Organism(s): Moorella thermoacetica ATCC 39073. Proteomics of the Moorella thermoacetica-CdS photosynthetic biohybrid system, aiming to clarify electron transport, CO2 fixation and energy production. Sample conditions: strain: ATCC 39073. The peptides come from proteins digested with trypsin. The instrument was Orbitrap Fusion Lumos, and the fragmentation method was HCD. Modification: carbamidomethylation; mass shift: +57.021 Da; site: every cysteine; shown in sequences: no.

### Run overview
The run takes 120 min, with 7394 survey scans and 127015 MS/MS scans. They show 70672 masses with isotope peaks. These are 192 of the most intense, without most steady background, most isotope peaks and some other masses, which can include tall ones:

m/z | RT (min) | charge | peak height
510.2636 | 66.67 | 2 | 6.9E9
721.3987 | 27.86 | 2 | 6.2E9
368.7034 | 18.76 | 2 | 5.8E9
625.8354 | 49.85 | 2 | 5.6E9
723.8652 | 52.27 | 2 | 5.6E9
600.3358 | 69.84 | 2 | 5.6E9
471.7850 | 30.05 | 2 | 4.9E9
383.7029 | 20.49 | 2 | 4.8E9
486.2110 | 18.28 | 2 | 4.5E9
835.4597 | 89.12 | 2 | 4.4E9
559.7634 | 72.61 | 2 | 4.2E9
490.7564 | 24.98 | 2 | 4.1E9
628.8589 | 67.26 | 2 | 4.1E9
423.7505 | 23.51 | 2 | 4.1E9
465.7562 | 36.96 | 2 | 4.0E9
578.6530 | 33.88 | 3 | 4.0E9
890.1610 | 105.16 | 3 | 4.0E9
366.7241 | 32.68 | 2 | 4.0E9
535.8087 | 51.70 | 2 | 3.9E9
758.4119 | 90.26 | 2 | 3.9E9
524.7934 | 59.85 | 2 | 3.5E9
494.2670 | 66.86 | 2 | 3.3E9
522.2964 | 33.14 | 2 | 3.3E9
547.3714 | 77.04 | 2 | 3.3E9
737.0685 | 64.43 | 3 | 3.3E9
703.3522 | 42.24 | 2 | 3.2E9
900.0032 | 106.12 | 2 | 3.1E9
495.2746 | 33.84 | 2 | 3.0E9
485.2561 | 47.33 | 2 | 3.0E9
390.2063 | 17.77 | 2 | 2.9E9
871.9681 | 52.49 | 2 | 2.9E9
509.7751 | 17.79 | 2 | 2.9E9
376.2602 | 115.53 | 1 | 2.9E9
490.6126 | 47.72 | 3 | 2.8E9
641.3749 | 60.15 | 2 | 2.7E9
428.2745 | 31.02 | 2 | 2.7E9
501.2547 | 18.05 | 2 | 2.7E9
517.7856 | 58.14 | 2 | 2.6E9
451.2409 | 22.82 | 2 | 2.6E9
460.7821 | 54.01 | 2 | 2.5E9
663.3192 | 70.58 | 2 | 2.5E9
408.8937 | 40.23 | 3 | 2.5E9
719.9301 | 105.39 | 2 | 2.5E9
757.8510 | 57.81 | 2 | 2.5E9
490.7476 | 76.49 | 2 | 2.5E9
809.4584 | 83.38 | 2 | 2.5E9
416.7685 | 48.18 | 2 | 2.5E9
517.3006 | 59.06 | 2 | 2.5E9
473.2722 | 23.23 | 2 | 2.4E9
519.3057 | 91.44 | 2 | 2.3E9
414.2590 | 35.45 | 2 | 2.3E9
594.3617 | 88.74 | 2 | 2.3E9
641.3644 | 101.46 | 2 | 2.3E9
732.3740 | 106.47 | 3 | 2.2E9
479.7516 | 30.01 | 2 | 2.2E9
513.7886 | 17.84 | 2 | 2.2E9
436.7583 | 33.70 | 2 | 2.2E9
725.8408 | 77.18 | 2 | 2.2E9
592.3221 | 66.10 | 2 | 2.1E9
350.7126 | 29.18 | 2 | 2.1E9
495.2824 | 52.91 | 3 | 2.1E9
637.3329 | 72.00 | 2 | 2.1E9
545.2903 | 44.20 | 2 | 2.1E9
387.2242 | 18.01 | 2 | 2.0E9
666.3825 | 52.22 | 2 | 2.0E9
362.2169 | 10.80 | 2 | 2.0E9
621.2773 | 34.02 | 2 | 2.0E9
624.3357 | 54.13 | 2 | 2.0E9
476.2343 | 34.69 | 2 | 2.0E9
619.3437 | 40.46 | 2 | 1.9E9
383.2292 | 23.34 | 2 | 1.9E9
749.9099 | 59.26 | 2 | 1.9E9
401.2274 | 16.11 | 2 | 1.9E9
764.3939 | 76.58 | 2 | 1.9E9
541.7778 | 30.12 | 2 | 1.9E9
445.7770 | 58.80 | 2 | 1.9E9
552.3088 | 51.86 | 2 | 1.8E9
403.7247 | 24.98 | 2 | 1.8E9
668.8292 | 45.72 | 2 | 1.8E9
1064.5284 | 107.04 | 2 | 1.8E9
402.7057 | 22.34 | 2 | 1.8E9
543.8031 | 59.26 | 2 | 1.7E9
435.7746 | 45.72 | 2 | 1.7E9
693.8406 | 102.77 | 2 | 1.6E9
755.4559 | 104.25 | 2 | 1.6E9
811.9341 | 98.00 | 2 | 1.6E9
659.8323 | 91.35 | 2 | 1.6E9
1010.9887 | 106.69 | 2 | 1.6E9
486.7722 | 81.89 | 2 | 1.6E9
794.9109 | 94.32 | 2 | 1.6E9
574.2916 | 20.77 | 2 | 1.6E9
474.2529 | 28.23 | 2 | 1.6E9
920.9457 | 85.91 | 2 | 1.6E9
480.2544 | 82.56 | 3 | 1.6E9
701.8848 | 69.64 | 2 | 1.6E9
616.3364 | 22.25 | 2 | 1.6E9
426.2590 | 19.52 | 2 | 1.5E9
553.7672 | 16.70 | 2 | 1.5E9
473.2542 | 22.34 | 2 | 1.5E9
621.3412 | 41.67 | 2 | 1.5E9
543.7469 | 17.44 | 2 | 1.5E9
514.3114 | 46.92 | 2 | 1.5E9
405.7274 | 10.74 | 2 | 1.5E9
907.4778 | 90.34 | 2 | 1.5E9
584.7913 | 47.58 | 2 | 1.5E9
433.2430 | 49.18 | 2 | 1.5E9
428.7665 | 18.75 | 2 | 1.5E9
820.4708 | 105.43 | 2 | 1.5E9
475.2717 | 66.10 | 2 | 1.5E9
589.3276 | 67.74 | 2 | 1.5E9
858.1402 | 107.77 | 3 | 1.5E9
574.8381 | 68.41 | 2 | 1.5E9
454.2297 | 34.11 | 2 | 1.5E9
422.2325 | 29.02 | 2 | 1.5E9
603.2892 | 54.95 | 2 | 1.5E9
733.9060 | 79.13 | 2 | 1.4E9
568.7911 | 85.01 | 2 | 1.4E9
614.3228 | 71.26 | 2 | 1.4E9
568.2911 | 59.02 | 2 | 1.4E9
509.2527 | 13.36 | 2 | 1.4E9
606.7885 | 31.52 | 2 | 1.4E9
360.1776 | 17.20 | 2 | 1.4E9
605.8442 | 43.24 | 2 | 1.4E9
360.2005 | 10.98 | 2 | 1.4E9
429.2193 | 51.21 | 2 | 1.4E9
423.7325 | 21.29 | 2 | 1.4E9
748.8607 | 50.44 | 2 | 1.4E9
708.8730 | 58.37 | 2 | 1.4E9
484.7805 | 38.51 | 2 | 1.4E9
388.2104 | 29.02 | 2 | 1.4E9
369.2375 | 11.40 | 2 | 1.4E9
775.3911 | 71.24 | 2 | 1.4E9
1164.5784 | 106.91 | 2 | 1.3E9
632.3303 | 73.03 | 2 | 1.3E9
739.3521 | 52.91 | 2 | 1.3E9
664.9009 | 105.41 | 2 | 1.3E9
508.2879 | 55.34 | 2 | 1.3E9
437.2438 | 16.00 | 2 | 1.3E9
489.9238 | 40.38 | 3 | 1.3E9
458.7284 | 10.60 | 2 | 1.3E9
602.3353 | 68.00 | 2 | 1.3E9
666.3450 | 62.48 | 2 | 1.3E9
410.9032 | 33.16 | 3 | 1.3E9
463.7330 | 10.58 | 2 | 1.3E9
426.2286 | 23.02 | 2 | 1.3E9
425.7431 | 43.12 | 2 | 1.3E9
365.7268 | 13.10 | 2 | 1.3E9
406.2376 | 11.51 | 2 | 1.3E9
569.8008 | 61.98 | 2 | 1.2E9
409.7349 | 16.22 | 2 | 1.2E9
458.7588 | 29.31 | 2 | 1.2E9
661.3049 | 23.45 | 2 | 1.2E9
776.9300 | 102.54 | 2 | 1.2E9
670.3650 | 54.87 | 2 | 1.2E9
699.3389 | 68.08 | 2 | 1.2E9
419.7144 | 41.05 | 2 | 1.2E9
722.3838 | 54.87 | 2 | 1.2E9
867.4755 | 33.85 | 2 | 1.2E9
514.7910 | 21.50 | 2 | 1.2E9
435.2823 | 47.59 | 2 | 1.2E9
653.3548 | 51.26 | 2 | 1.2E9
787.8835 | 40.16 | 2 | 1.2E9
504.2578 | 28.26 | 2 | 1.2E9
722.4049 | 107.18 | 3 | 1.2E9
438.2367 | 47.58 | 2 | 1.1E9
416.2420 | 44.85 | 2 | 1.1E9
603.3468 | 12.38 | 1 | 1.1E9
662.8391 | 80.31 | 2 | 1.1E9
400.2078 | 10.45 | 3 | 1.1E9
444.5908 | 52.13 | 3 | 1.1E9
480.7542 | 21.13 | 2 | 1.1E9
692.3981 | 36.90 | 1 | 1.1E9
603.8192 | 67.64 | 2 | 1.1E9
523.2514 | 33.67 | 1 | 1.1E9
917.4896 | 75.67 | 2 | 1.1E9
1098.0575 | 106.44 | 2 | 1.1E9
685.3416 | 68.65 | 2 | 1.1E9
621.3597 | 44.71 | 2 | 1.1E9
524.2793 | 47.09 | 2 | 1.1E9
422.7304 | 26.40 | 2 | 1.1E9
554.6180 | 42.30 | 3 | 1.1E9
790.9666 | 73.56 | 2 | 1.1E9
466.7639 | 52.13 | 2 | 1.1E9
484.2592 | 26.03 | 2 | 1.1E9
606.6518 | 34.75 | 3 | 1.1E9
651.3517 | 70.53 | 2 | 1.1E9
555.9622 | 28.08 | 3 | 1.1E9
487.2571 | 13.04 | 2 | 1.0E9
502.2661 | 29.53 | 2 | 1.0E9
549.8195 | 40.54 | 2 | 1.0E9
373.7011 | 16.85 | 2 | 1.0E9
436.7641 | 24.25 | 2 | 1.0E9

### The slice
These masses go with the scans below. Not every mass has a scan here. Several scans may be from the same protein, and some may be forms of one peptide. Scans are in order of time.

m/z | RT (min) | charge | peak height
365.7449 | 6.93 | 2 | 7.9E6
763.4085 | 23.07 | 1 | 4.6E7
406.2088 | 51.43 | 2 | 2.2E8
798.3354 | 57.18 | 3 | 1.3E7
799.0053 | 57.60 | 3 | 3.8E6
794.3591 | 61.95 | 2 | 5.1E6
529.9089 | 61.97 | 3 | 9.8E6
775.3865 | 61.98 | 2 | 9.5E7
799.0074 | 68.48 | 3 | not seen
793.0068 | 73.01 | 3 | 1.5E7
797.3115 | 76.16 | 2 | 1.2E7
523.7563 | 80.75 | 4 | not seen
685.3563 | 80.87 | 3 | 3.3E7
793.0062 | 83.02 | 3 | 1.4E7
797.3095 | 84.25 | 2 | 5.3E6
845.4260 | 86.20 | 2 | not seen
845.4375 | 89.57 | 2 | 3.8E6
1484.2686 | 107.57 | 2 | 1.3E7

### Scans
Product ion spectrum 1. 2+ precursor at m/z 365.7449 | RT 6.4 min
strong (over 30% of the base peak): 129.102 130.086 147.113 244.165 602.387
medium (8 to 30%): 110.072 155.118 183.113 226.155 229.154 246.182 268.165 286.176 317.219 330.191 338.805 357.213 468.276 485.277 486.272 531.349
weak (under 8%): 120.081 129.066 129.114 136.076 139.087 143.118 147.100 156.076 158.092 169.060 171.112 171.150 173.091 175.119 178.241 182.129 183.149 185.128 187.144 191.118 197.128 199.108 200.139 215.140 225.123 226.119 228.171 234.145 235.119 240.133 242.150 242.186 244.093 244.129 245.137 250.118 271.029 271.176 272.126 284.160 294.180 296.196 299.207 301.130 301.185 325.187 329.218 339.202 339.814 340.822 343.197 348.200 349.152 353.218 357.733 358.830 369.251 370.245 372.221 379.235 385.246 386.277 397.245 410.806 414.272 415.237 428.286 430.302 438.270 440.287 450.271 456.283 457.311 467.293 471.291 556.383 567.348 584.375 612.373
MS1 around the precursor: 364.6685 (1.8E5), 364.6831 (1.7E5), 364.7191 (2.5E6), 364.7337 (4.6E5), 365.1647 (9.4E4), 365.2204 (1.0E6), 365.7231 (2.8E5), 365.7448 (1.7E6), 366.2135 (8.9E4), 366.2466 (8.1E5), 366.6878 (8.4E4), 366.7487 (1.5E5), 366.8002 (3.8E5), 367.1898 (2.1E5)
Assignment: KATIAVK (firm)
Peak assignments:
y_1+	147.113
y_2+	246.182
y_3+	317.219
y_4+	430.302
y_5+	531.349
y_6+	602.387
b_2+	200.139
b_3+	301.185
b_4+	414.272
b_6+	584.375
y_1-H2O+	129.102
y_1-NH3+	130.086
y_2-H2O+	228.171
y_2-NH3+	229.154
y_3-H2O+	299.207
b_2-H2O+	182.129
b_2-NH3+	183.113
b_3-NH3+	284.160
b_4-NH3+	397.245
b_5-H2O+	467.293
b_5-NH3+	468.276
b_6-NH3+	567.348
a_4+	386.277
a_6+	556.383
int. ATI-H2O	268.165
int. ATI	286.176
int. ATIA	357.213
int. TIAV	385.246

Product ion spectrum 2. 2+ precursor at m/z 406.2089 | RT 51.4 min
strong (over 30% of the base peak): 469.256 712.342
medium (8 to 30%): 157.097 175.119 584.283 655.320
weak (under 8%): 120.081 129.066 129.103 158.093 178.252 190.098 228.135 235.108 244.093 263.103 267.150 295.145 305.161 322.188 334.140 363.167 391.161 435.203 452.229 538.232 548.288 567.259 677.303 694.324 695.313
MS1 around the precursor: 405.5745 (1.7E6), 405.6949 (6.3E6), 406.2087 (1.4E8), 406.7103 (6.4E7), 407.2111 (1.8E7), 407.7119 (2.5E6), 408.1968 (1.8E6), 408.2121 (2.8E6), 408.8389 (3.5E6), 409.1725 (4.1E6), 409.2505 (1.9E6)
Assignment: VGADFFR (firm)
Peak assignments:
y_1+	175.119
y_2+	322.188
y_3+	469.256
y_4+	584.283
y_5+	655.320
y_6+	712.342
b_2+	157.097
b_3+	228.135
y_1-NH3+	158.093
y_2-NH3+	305.161
y_3-NH3+	452.229
y_4-NH3+	567.259
y_6-NH3+	695.313
a_2+	129.103
int. GA	129.066
int. DF-CO	235.108
int. GAD	244.093
int. DF	263.103
int. FF-CO	267.150
int. FF	295.145
int. ADF	334.140
int. GADF	391.161
imm F	120.081

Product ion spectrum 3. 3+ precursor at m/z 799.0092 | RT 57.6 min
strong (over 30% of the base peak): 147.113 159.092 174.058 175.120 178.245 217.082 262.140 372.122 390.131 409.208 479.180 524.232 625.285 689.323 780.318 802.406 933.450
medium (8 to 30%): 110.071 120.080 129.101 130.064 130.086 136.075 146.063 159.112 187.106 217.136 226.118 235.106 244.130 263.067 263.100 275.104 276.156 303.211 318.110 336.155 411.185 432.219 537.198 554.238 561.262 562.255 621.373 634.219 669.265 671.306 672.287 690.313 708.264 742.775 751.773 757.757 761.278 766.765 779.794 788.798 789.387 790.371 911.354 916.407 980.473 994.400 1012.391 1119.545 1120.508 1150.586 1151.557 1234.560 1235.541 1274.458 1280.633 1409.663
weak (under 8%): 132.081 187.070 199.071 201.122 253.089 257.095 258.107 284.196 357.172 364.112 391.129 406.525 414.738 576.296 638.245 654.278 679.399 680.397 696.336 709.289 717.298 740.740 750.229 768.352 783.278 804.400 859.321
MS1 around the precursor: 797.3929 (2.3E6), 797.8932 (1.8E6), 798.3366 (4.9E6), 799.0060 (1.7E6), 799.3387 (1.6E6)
Assignment: MGEVHDGNATM[Oxidation]DWMIQEQER selected as M+2 (firm)
Peak assignments:
y_1+	175.120
y_3+	432.219
y_4+	561.262
y_5+	689.323
y_6+	802.406
y_7+	933.450
y_8+	1119.545
y_9+	1234.560
b_3+	318.110
b_5+	554.238
b_6+	669.265
b_9+	911.354
b_12+	1274.458
y_5-H2O+	671.306
y_5-NH3+	672.287
y_5-H2O++	336.155
y_7-NH3+	916.407
b_7-H2O+	708.264
b_10-H2O+	994.400
imm H	110.071
imm W	159.092

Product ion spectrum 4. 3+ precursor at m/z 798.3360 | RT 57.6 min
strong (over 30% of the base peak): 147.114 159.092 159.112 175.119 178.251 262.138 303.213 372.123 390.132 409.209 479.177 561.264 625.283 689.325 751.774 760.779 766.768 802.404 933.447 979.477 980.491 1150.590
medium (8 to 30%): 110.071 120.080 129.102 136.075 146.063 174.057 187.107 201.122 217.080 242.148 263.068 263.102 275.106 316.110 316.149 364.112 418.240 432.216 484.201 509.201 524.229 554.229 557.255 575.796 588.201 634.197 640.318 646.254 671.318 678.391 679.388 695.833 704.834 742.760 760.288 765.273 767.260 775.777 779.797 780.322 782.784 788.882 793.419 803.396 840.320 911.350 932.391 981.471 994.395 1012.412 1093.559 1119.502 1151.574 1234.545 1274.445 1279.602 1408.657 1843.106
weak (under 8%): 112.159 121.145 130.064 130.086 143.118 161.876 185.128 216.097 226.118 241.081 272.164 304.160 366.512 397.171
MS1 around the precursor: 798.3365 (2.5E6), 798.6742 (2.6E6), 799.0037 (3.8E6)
Assignment: MGEVHDGNATM[Oxidation]DWMIQEQER (firm)
Peak assignments:
y_1+	175.119
y_2+	304.160
y_3+	432.216
y_4+	561.264
y_5+	689.325
y_6+	802.404
y_7+	933.447
y_9+	1234.545
b_5+	554.229
b_8+	840.320
b_9+	911.350
b_10+	1012.412
y_5-H2O+	671.318
b_10-H2O+	994.395
imm H	110.071
imm W	159.092

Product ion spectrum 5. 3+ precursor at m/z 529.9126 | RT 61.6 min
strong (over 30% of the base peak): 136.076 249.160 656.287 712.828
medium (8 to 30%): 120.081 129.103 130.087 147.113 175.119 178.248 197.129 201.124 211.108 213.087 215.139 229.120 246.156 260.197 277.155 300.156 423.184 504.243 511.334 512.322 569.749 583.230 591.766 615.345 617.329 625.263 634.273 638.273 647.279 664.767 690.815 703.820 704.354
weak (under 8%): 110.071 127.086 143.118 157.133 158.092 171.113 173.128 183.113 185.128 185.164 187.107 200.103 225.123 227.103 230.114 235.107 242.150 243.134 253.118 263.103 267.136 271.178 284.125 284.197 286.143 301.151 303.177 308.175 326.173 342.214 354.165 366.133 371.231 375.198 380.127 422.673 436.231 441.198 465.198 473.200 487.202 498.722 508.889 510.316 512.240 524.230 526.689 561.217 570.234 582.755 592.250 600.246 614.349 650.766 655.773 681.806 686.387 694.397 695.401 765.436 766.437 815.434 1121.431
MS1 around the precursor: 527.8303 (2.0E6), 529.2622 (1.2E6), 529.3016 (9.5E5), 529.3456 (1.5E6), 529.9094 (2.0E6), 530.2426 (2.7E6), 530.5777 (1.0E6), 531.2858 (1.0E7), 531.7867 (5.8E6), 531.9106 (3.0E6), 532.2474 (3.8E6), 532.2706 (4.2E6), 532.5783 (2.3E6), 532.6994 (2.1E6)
Assignment: YLEGEELTPEEIK, carrying a potassium ion in place of a proton (+37.956 Da) at an undetermined site (good)
Peak assignments:
y_1+	147.113
y_2+	260.197
y_5+	615.345
y_5++	308.175
y_10++	591.766
y_11++	656.287
y_12++	712.828
b_2+	277.155
b_5+	592.250
y_1-H2O+	129.103
y_1-NH3+	130.087
y_3-H2O+	371.231
y_10-H2O++	582.755
y_11-H2O++	647.279
y_12-H2O++	703.820
a_2+	249.160
p-NH3+++	524.230
int. LEG	300.156
imm Y	136.076

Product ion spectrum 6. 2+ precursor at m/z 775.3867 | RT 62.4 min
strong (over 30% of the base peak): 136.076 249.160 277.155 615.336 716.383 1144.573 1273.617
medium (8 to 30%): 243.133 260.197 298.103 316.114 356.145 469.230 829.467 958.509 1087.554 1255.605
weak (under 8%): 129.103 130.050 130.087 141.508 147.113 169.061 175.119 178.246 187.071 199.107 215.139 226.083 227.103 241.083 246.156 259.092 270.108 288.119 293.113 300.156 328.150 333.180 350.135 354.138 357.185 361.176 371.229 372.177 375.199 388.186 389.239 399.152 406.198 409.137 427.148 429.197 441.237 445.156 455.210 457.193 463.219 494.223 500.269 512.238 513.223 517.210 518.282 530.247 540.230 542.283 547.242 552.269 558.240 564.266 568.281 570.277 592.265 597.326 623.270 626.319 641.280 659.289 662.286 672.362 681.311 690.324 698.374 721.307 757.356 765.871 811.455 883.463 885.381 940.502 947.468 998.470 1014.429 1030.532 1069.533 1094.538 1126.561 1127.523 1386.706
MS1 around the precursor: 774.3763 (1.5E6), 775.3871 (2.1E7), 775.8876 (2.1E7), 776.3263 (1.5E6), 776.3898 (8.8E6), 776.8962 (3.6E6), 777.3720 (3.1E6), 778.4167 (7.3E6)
Against scan 5, the neutral mass is about 37.96 Da lighter. Recurring here: that scan's b_2+, b_5+, y_1+, y_2+ and y_5+.
Assignment: YLEGEELTPEEIK (firm)
Peak assignments:
y_1+	147.113
y_2+	260.197
y_3+	389.239
y_4+	518.282
y_5+	615.336
y_6+	716.383
y_7+	829.467
y_8+	958.509
y_9+	1087.554
y_10+	1144.573
y_11+	1273.617
y_12+	1386.706
b_2+	277.155
b_3+	406.198
b_4+	463.219
b_5+	592.265
b_6+	721.307
y_1-H2O+	129.103
y_1-NH3+	130.087
y_3-H2O+	371.229
y_4-H2O+	500.269
y_5-H2O+	597.326
y_6-H2O+	698.374
y_7-H2O+	811.455
y_8-H2O+	940.502
y_9-H2O+	1069.533
y_10-H2O+	1126.561
y_11-H2O+	1255.605
b_3-H2O+	388.186
a_2+	249.160
a_5+	564.266
int. EG-H2O	169.061
int. EG	187.071
int. TP	199.107
int. LT	215.139
int. PE	227.103
int. EE-H2O	241.083
int. LE	243.133
int. EE	259.092
int. EGE-H2O	298.103
int. LEG	300.156
int. EGE	316.114
int. TPE	328.150
int. PEE	356.145
int. EEL	372.177
int. LEGE	429.197
int. ELTP	441.237
int. EGEE	445.156
int. TPEE	457.193
int. PEEI	469.230
imm Y	136.076

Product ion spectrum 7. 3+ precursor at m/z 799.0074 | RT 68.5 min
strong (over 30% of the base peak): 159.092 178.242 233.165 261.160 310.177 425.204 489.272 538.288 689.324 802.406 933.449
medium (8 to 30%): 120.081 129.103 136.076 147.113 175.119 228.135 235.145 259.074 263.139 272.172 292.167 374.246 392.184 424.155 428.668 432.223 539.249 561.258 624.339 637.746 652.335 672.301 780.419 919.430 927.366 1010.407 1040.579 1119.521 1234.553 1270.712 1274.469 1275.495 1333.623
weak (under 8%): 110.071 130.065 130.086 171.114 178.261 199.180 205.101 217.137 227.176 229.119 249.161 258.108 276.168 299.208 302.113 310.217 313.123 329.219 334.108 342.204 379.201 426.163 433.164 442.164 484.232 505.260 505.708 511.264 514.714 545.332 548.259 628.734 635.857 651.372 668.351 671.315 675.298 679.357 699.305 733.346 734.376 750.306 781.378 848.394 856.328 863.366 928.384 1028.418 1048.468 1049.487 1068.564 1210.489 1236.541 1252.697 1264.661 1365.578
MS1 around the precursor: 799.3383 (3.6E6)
Assignment: M[Oxidation]GEVHDGNATMDWMIQEQER selected as M+2 (firm)
Peak assignments:
y_1+	175.119
y_3+	432.223
y_4+	561.258
y_5+	689.324
y_6+	802.406
y_7+	933.449
y_8+	1119.521
y_9+	1234.553
y_10+	1365.578
b_3+	334.108
b_8+	856.328
b_8++	428.668
b_9+	927.366
b_10+	1028.418
b_10++	514.714
b_12+	1274.469
b_12++	637.746
y_5-H2O+	671.315
y_5-NH3+	672.301
b_9-CH4SO+	863.366
b_10-H2O+	1010.407
b_10-H2O++	505.708
b_12-CH4SO+	1210.489
b_12-H2O++	628.734
imm H	110.071
imm W	159.092

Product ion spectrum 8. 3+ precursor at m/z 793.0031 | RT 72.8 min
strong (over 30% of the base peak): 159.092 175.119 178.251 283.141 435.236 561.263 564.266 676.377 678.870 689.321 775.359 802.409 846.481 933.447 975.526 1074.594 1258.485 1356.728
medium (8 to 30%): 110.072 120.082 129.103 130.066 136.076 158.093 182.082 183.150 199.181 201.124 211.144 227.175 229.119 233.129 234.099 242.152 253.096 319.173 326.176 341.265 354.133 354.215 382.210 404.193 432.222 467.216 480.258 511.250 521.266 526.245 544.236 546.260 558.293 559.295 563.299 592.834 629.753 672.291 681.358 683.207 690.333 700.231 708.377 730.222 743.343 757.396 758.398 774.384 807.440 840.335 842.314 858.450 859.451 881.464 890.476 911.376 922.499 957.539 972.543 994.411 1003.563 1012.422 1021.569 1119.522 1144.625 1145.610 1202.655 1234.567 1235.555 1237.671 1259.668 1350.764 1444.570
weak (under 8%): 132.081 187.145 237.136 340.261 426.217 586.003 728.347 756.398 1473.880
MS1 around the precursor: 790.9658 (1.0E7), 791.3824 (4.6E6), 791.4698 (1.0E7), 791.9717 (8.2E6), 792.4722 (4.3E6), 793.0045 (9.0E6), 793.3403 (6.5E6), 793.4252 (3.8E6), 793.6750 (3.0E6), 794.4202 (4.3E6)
Against scan 4, this peptide measures about 16.00 Da lighter. The peaks in common include scan 4's b_10+, y_1+, y_3+, y_4+, y_5+, y_6+, y_7+ and y_9+.
Assignment: MGEVHDGNATMDWMIQEQER (firm)
Peak assignments:
y_1+	175.119
y_3+	432.222
y_4+	561.263
y_5+	689.321
y_6+	802.409
y_7+	933.447
y_8+	1119.522
y_9+	1234.567
b_8+	840.335
b_9+	911.376
b_10+	1012.422
b_12+	1258.485
b_12++	629.753
b_13+	1444.570
y_1-NH3+	158.093
y_4-NH3+	544.236
y_5-NH3+	672.291
b_10-H2O+	994.411
imm H	110.072
imm W	159.092
Likely interfering peptide: VEPGQVEAVLQPYR (2+), giving b_2+ 229.119, y_3+ 435.236, b_5+ 511.250, y_4+ 563.299, y_5+ 676.377, y_8+ 975.526, y_9+ 1074.594, y_10+ 1202.655, y_12+ 1356.728

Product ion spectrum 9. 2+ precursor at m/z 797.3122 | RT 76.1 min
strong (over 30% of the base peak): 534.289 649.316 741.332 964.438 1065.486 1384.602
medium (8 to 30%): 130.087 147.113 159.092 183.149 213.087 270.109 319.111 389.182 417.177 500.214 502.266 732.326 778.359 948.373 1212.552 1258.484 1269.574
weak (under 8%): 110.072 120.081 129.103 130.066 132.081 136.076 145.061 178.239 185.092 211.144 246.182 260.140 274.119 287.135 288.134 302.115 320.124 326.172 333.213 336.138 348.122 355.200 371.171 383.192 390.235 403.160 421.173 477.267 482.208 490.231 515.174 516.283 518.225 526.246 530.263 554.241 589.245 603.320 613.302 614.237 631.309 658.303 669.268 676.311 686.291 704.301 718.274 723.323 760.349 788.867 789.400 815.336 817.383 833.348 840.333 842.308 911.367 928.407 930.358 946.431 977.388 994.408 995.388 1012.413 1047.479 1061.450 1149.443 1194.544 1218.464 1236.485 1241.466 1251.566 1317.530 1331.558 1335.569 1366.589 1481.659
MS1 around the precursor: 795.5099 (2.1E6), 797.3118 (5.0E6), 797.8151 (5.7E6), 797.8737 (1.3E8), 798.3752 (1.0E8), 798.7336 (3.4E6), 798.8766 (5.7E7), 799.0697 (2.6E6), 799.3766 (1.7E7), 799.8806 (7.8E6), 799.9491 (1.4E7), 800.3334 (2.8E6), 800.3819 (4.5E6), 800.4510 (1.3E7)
Against scan 8, the neutral mass is about 783.38 Da lighter. The peaks in common include scan 8's b_8+, b_9+, b_10+ and b_12+. Moved by the same mass: that scan's y_8+ to 336.138 (y_2+ here).
Assignment: MGEVHDGNATMDWM (good)
Peak assignments:
y_2+	336.138
b_4+	417.177
b_5+	554.241
b_6+	669.268
b_8+	840.333
b_9+	911.367
b_10+	1012.413
b_12+	1258.484
b_10-H2O+	994.408
b_10-NH3+	995.388
b_12-NH3+	1241.466
a_5+	526.246
imm H	110.072
imm W	159.092

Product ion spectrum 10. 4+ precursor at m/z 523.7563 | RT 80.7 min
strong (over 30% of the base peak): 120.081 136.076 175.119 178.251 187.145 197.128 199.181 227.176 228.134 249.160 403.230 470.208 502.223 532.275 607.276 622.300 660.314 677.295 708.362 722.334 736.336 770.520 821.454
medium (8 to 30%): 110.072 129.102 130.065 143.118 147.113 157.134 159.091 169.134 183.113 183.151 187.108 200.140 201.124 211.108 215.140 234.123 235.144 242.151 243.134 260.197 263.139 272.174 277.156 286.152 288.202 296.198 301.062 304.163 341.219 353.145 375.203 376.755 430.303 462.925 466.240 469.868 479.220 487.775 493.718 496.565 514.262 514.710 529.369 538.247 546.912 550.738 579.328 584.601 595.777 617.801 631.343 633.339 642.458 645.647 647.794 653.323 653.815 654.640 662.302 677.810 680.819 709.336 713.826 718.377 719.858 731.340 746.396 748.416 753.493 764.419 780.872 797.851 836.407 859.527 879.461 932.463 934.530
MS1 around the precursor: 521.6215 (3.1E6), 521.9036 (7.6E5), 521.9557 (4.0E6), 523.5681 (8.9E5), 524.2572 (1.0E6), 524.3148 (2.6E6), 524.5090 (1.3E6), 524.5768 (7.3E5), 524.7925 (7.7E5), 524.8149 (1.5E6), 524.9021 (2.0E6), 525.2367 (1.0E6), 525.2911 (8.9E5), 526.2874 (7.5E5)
Assignment: INIIDTPGHVDFTVEVER with a calcium ion in place of two protons (+37.947 Da); the site is not settled (good)
Peak assignments:
y_1+	175.119
y_2+	304.163
y_3+	403.230
y_4+	532.275
y_5+	631.343
y_7+	879.461
y_14+++	546.912
y_15+++	584.601
y_16+++	622.300
y_17+++	660.314
b_2+	228.134
b_3+	341.219
b_5+	607.276
b_12++	680.819
b_13++	731.340
b_14++	780.872
y_2-H2O+	286.152
y_4-H2O+	514.262
b_2-NH3+	211.108
b_13-H2O++	722.334
a_2+	200.140
imm H	110.072
imm F	120.081

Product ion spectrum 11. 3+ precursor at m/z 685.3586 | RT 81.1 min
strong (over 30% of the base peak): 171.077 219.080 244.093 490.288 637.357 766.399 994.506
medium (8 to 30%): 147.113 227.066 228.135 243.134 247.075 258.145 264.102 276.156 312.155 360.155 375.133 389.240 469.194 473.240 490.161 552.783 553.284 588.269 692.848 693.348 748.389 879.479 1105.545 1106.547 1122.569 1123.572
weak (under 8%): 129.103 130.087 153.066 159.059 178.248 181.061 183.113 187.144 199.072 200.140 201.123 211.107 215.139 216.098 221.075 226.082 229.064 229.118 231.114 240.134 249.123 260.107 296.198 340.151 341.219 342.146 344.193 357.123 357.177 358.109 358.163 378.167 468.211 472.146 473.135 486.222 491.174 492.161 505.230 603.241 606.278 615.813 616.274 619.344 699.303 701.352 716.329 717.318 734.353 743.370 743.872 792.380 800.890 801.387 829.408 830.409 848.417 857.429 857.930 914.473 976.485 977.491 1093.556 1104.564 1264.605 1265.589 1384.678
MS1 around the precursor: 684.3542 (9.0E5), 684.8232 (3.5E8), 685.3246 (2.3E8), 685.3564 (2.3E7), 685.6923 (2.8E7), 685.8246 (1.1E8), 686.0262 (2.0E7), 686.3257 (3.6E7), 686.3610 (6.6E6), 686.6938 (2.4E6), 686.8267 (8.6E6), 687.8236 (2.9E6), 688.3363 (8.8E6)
Assignment: INIIDTPGHVDFTVEVER (good)
Peak assignments:
y_9+	1093.556
y_10++	615.813
y_12+	1384.678
y_12++	692.848
y_13++	743.370
y_14++	800.890
y_15++	857.429
b_2+	228.135
b_3+	341.219
y_8-H2O+	976.485
y_14-NH3++	792.380
y_15-H2O++	848.417
b_2-NH3+	211.107
a_2+	200.140
y_12++ iso1	693.348
y_13++ iso1	743.872
y_14++ iso1	801.387
y_15++ iso1	857.930
y_8-H2O+ iso1	977.491
Likely interfering peptide: DMQDIEFTIEK (2+), giving y_1+ 147.113, b_2+ 247.075, y_2+ 276.156, b_3+ 375.133, y_3+ 389.240, b_4+ 490.161, y_4+ 490.288, y_5+ 637.357, y_6+ 766.399, y_7+ 879.479, y_8+ 994.506, y_9+ 1122.569

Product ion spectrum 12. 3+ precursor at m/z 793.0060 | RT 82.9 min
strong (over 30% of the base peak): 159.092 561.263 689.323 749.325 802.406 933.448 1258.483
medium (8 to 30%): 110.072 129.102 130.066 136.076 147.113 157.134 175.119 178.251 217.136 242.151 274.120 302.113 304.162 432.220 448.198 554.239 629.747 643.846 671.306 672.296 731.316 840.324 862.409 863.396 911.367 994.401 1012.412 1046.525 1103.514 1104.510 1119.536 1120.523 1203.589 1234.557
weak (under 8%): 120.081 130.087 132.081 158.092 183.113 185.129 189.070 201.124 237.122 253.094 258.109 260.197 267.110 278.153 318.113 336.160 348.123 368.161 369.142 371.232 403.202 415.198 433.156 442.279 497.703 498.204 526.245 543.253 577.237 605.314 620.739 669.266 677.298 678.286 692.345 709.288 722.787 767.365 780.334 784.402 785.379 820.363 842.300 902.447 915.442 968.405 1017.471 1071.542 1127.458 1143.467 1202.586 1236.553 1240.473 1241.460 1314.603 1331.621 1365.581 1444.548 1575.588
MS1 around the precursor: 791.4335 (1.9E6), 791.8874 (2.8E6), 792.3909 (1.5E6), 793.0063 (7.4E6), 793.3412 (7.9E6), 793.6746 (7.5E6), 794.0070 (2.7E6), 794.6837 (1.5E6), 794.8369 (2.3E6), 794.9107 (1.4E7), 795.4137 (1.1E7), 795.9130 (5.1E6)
The same precursor as scan 8, but 10 min later. Recurring here: scan 8's y_1+, y_3+, y_4+, y_5+, y_6+, y_7+, y_8+ and y_9+.
Assignment: MGEVHDGNATMDWMIQEQER (firm)
Peak assignments:
y_1+	175.119
y_2+	304.162
y_3+	432.220
y_4+	561.263
y_5+	689.323
y_6+	802.406
y_7+	933.448
y_8+	1119.536
y_9+	1234.557
y_10+	1365.581
y_19+++	749.325
b_2+	189.070
b_3+	318.113
b_5+	554.239
b_6+	669.266
b_8+	840.324
b_9+	911.367
b_10+	1012.412
b_11+	1143.467
b_12+	1258.483
b_12++	629.747
b_13+	1444.548
b_13++	722.787
b_14+	1575.588
y_1-NH3+	158.092
y_3-NH3+	415.198
y_4-H2O+	543.253
y_5-H2O+	671.306
y_5-NH3+	672.296
y_5-H2O++	336.160
y_6-H2O+	784.402
y_6-NH3+	785.379
y_7-H2O+	915.442
b_10-H2O+	994.401
b_10-H2O++	497.703
b_10-NH3++	498.204
b_12-H2O+	1240.473
b_12-NH3+	1241.460
b_12-H2O++	620.739
a_5+	526.245
int. IQ	242.151
int. HD	253.094
int. QE	258.109
int. DW-CO	274.120
int. DW	302.113
int. TMD	348.123
int. MDW	433.156
imm H	110.072
imm W	159.092

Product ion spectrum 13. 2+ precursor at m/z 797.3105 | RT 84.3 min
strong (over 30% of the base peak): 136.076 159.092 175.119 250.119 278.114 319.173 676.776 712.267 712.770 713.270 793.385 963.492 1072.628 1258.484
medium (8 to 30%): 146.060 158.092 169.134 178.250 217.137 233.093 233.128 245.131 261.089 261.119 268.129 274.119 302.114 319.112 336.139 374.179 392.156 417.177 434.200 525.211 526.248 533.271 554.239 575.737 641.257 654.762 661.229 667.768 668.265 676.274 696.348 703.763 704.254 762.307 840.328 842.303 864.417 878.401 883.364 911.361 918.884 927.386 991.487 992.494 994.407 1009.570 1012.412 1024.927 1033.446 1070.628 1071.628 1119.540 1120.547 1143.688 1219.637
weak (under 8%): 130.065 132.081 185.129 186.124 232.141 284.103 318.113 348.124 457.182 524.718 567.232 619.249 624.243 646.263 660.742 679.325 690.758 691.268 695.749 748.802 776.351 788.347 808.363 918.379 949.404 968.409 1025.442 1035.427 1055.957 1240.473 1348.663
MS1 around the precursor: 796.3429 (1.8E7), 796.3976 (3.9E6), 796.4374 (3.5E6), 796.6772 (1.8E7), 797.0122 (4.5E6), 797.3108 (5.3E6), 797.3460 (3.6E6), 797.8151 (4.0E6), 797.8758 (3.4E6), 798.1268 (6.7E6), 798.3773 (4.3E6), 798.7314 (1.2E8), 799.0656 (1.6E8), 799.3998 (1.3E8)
The same precursor as scan 9, but 8 min later. Recurring here: that scan's b_4+, b_5+, b_8+, b_9+, b_10+, b_12+ and y_2+.
Assignment: MGEVHDGNATMDWM (good)
Peak assignments:
y_2+	336.139
b_3+	318.113
b_4+	417.177
b_5+	554.239
b_8+	840.328
b_9+	911.361
b_10+	1012.412
b_12+	1258.484
b_10-H2O+	994.407
b_12-H2O+	1240.473
imm W	159.092

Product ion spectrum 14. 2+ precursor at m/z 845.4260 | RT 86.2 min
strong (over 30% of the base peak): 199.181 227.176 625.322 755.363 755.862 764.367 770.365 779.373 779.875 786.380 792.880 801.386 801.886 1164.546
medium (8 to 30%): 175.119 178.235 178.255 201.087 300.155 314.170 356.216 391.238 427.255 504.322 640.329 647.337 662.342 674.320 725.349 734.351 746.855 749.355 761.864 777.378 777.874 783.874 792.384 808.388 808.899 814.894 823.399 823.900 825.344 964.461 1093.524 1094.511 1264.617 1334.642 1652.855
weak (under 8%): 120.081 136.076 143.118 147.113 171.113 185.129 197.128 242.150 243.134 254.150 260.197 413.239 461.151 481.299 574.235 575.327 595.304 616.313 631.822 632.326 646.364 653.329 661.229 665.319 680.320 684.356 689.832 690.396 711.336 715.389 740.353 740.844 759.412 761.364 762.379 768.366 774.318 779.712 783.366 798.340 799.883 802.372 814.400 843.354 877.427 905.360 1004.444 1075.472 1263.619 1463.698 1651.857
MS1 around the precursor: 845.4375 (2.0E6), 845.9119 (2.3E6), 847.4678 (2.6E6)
Assignment: LLEAVAESDEELMIK (good)
Peak assignments:
y_1+	147.113
y_2+	260.197
y_3+	391.238
y_4+	504.322
y_7+	877.427
y_8+	964.461
y_9+	1093.524
y_10+	1164.546
y_11+	1263.619
y_12+	1334.642
y_13+	1463.698
b_2+	227.176
b_3+	356.216
b_4+	427.255
a_2+	199.181
int. AVA	242.150
int. EAV	300.155
int. LEA	314.170
int. LEAV	413.239
int. ESDE	461.151
y_11+ iso1	1264.617

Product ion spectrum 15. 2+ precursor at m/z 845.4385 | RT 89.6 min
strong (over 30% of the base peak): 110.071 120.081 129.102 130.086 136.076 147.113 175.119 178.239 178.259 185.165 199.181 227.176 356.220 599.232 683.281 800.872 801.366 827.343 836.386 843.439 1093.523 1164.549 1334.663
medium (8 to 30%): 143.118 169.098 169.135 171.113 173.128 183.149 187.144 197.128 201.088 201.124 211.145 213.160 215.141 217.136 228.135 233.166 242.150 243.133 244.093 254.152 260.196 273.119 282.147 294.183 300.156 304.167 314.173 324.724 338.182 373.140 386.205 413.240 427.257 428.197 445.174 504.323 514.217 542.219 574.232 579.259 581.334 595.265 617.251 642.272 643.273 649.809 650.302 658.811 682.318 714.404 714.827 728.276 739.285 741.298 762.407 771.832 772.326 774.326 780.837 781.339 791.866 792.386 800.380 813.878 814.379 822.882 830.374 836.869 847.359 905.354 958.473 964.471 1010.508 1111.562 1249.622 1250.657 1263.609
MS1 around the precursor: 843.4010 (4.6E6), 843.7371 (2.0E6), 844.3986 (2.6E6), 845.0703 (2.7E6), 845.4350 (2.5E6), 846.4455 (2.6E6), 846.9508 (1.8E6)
Same precursor as scan 14, but 3 min later. Shared peaks include scan 14's y_1+, y_2+, y_4+, y_8+, y_9+, y_10+, y_11+ and y_12+.
Assignment: LLEAVAESDEELMIK (firm)
Peak assignments:
y_1+	147.113
y_2+	260.196
y_4+	504.323
y_6+	762.407
y_8+	964.471
y_9+	1093.523
y_10+	1164.549
y_11+	1263.609
y_12+	1334.663
b_2+	227.176
b_3+	356.220
b_4+	427.257
y_1-H2O+	129.102
y_1-NH3+	130.086
a_2+	199.181

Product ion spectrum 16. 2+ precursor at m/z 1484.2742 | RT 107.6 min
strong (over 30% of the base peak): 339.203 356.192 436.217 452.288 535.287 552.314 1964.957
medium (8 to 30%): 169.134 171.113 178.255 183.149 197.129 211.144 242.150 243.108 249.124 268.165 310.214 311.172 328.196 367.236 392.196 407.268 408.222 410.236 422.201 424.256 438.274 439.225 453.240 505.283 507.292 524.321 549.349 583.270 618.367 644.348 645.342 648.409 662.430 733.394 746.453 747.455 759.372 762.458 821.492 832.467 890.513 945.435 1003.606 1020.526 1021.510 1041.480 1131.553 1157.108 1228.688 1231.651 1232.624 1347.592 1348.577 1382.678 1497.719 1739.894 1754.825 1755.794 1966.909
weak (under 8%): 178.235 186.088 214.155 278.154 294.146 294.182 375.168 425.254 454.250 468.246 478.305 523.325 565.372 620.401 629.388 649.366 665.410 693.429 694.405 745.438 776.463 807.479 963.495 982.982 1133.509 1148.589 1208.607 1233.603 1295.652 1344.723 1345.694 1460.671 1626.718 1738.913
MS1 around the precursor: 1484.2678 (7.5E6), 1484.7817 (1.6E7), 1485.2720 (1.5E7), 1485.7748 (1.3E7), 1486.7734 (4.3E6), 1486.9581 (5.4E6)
Assignment: LGANPVPIQLPIGAEDSFQGMVDLINMK (firm)
Peak assignments:
y_2+	278.154
y_3+	392.196
y_4+	505.283
y_5+	618.367
y_6+	733.394
y_7+	832.467
y_8+	963.495
y_9+	1020.526
y_10+	1148.589
y_11+	1295.652
y_12+	1382.678
y_13+	1497.719
y_16+	1754.825
y_18+	1964.957
y_18++	982.982
y_22++	1208.607
b_2+	171.113
b_3+	242.150
b_4+	356.192
b_5+	453.240
b_6+	552.314
b_7+	649.366
b_8+	762.458
b_9+	890.513
b_10+	1003.606
y_3-NH3+	375.168
y_10-NH3+	1131.553
b_5-NH3+	436.217
b_6-NH3+	535.287
b_8-NH3+	745.438
a_3+	214.155
a_4+	328.196
a_5+	425.254
a_6+	524.321
int. PV-CO	169.134
int. PI-CO	183.149
int. AN	186.088
int. PV	197.129
int. PI	211.144
int. GAN	243.108
int. PIG	268.165
int. PVP	294.182
int. VPI	310.214
int. NPV	311.172
int. PIQ	339.203
int. PVPI	407.268
int. NPVP	408.222
int. VPIQ	438.274
int. PIQL	452.288
int. PIGAE	468.246
int. PIGAED	583.270
int. PVPIQL	648.409
int. PIQLPI	662.430

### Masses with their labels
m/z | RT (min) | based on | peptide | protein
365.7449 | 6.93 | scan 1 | KATIAVK | fusA
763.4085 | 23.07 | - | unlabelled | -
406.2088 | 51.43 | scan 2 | VGADFFR | fusA
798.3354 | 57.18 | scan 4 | MGEVHDGNATM[Oxidation]DWMIQEQER | fusA
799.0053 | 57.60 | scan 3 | MGEVHDGNATM[Oxidation]DWMIQEQER selected as M+2 | fusA
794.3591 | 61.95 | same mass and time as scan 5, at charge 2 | YLEGEELTPEEIK with a potassium ion in place of a proton (+37.956 Da) (unlocalised) | fusA
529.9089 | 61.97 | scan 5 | YLEGEELTPEEIK and a potassium ion in place of a proton (+37.956 Da), position not fixed by the fragments | fusA
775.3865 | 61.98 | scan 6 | YLEGEELTPEEIK | fusA
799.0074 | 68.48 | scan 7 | M[Oxidation]GEVHDGNATMDWMIQEQER selected as M+2 | fusA
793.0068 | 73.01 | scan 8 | MGEVHDGNATMDWMIQEQER | fusA
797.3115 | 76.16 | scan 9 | MGEVHDGNATMDWM | fusA
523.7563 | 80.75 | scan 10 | INIIDTPGHVDFTVEVER, carrying a calcium ion in place of two protons (+37.947 Da) at an undetermined site | fusA
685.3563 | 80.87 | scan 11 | INIIDTPGHVDFTVEVER | fusA
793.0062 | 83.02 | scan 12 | MGEVHDGNATMDWMIQEQER | fusA
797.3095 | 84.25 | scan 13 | MGEVHDGNATMDWM | fusA
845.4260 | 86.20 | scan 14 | LLEAVAESDEELMIK | fusA
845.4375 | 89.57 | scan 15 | LLEAVAESDEELMIK | fusA
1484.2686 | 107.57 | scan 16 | LGANPVPIQLPIGAEDSFQGMVDLINMK | fusA

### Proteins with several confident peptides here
- Scans 1, 2, 3, 4, 5, 6, 7, 8, 9, 10, 11, 12, 13, 14, 15 and 16: 8 peptides of Elongation factor G (fusA, Q2RFP4). These scans cover residues 40-59, 77-94, 140-146, 155-182, 214-241 and 246-252 of its 692 residues.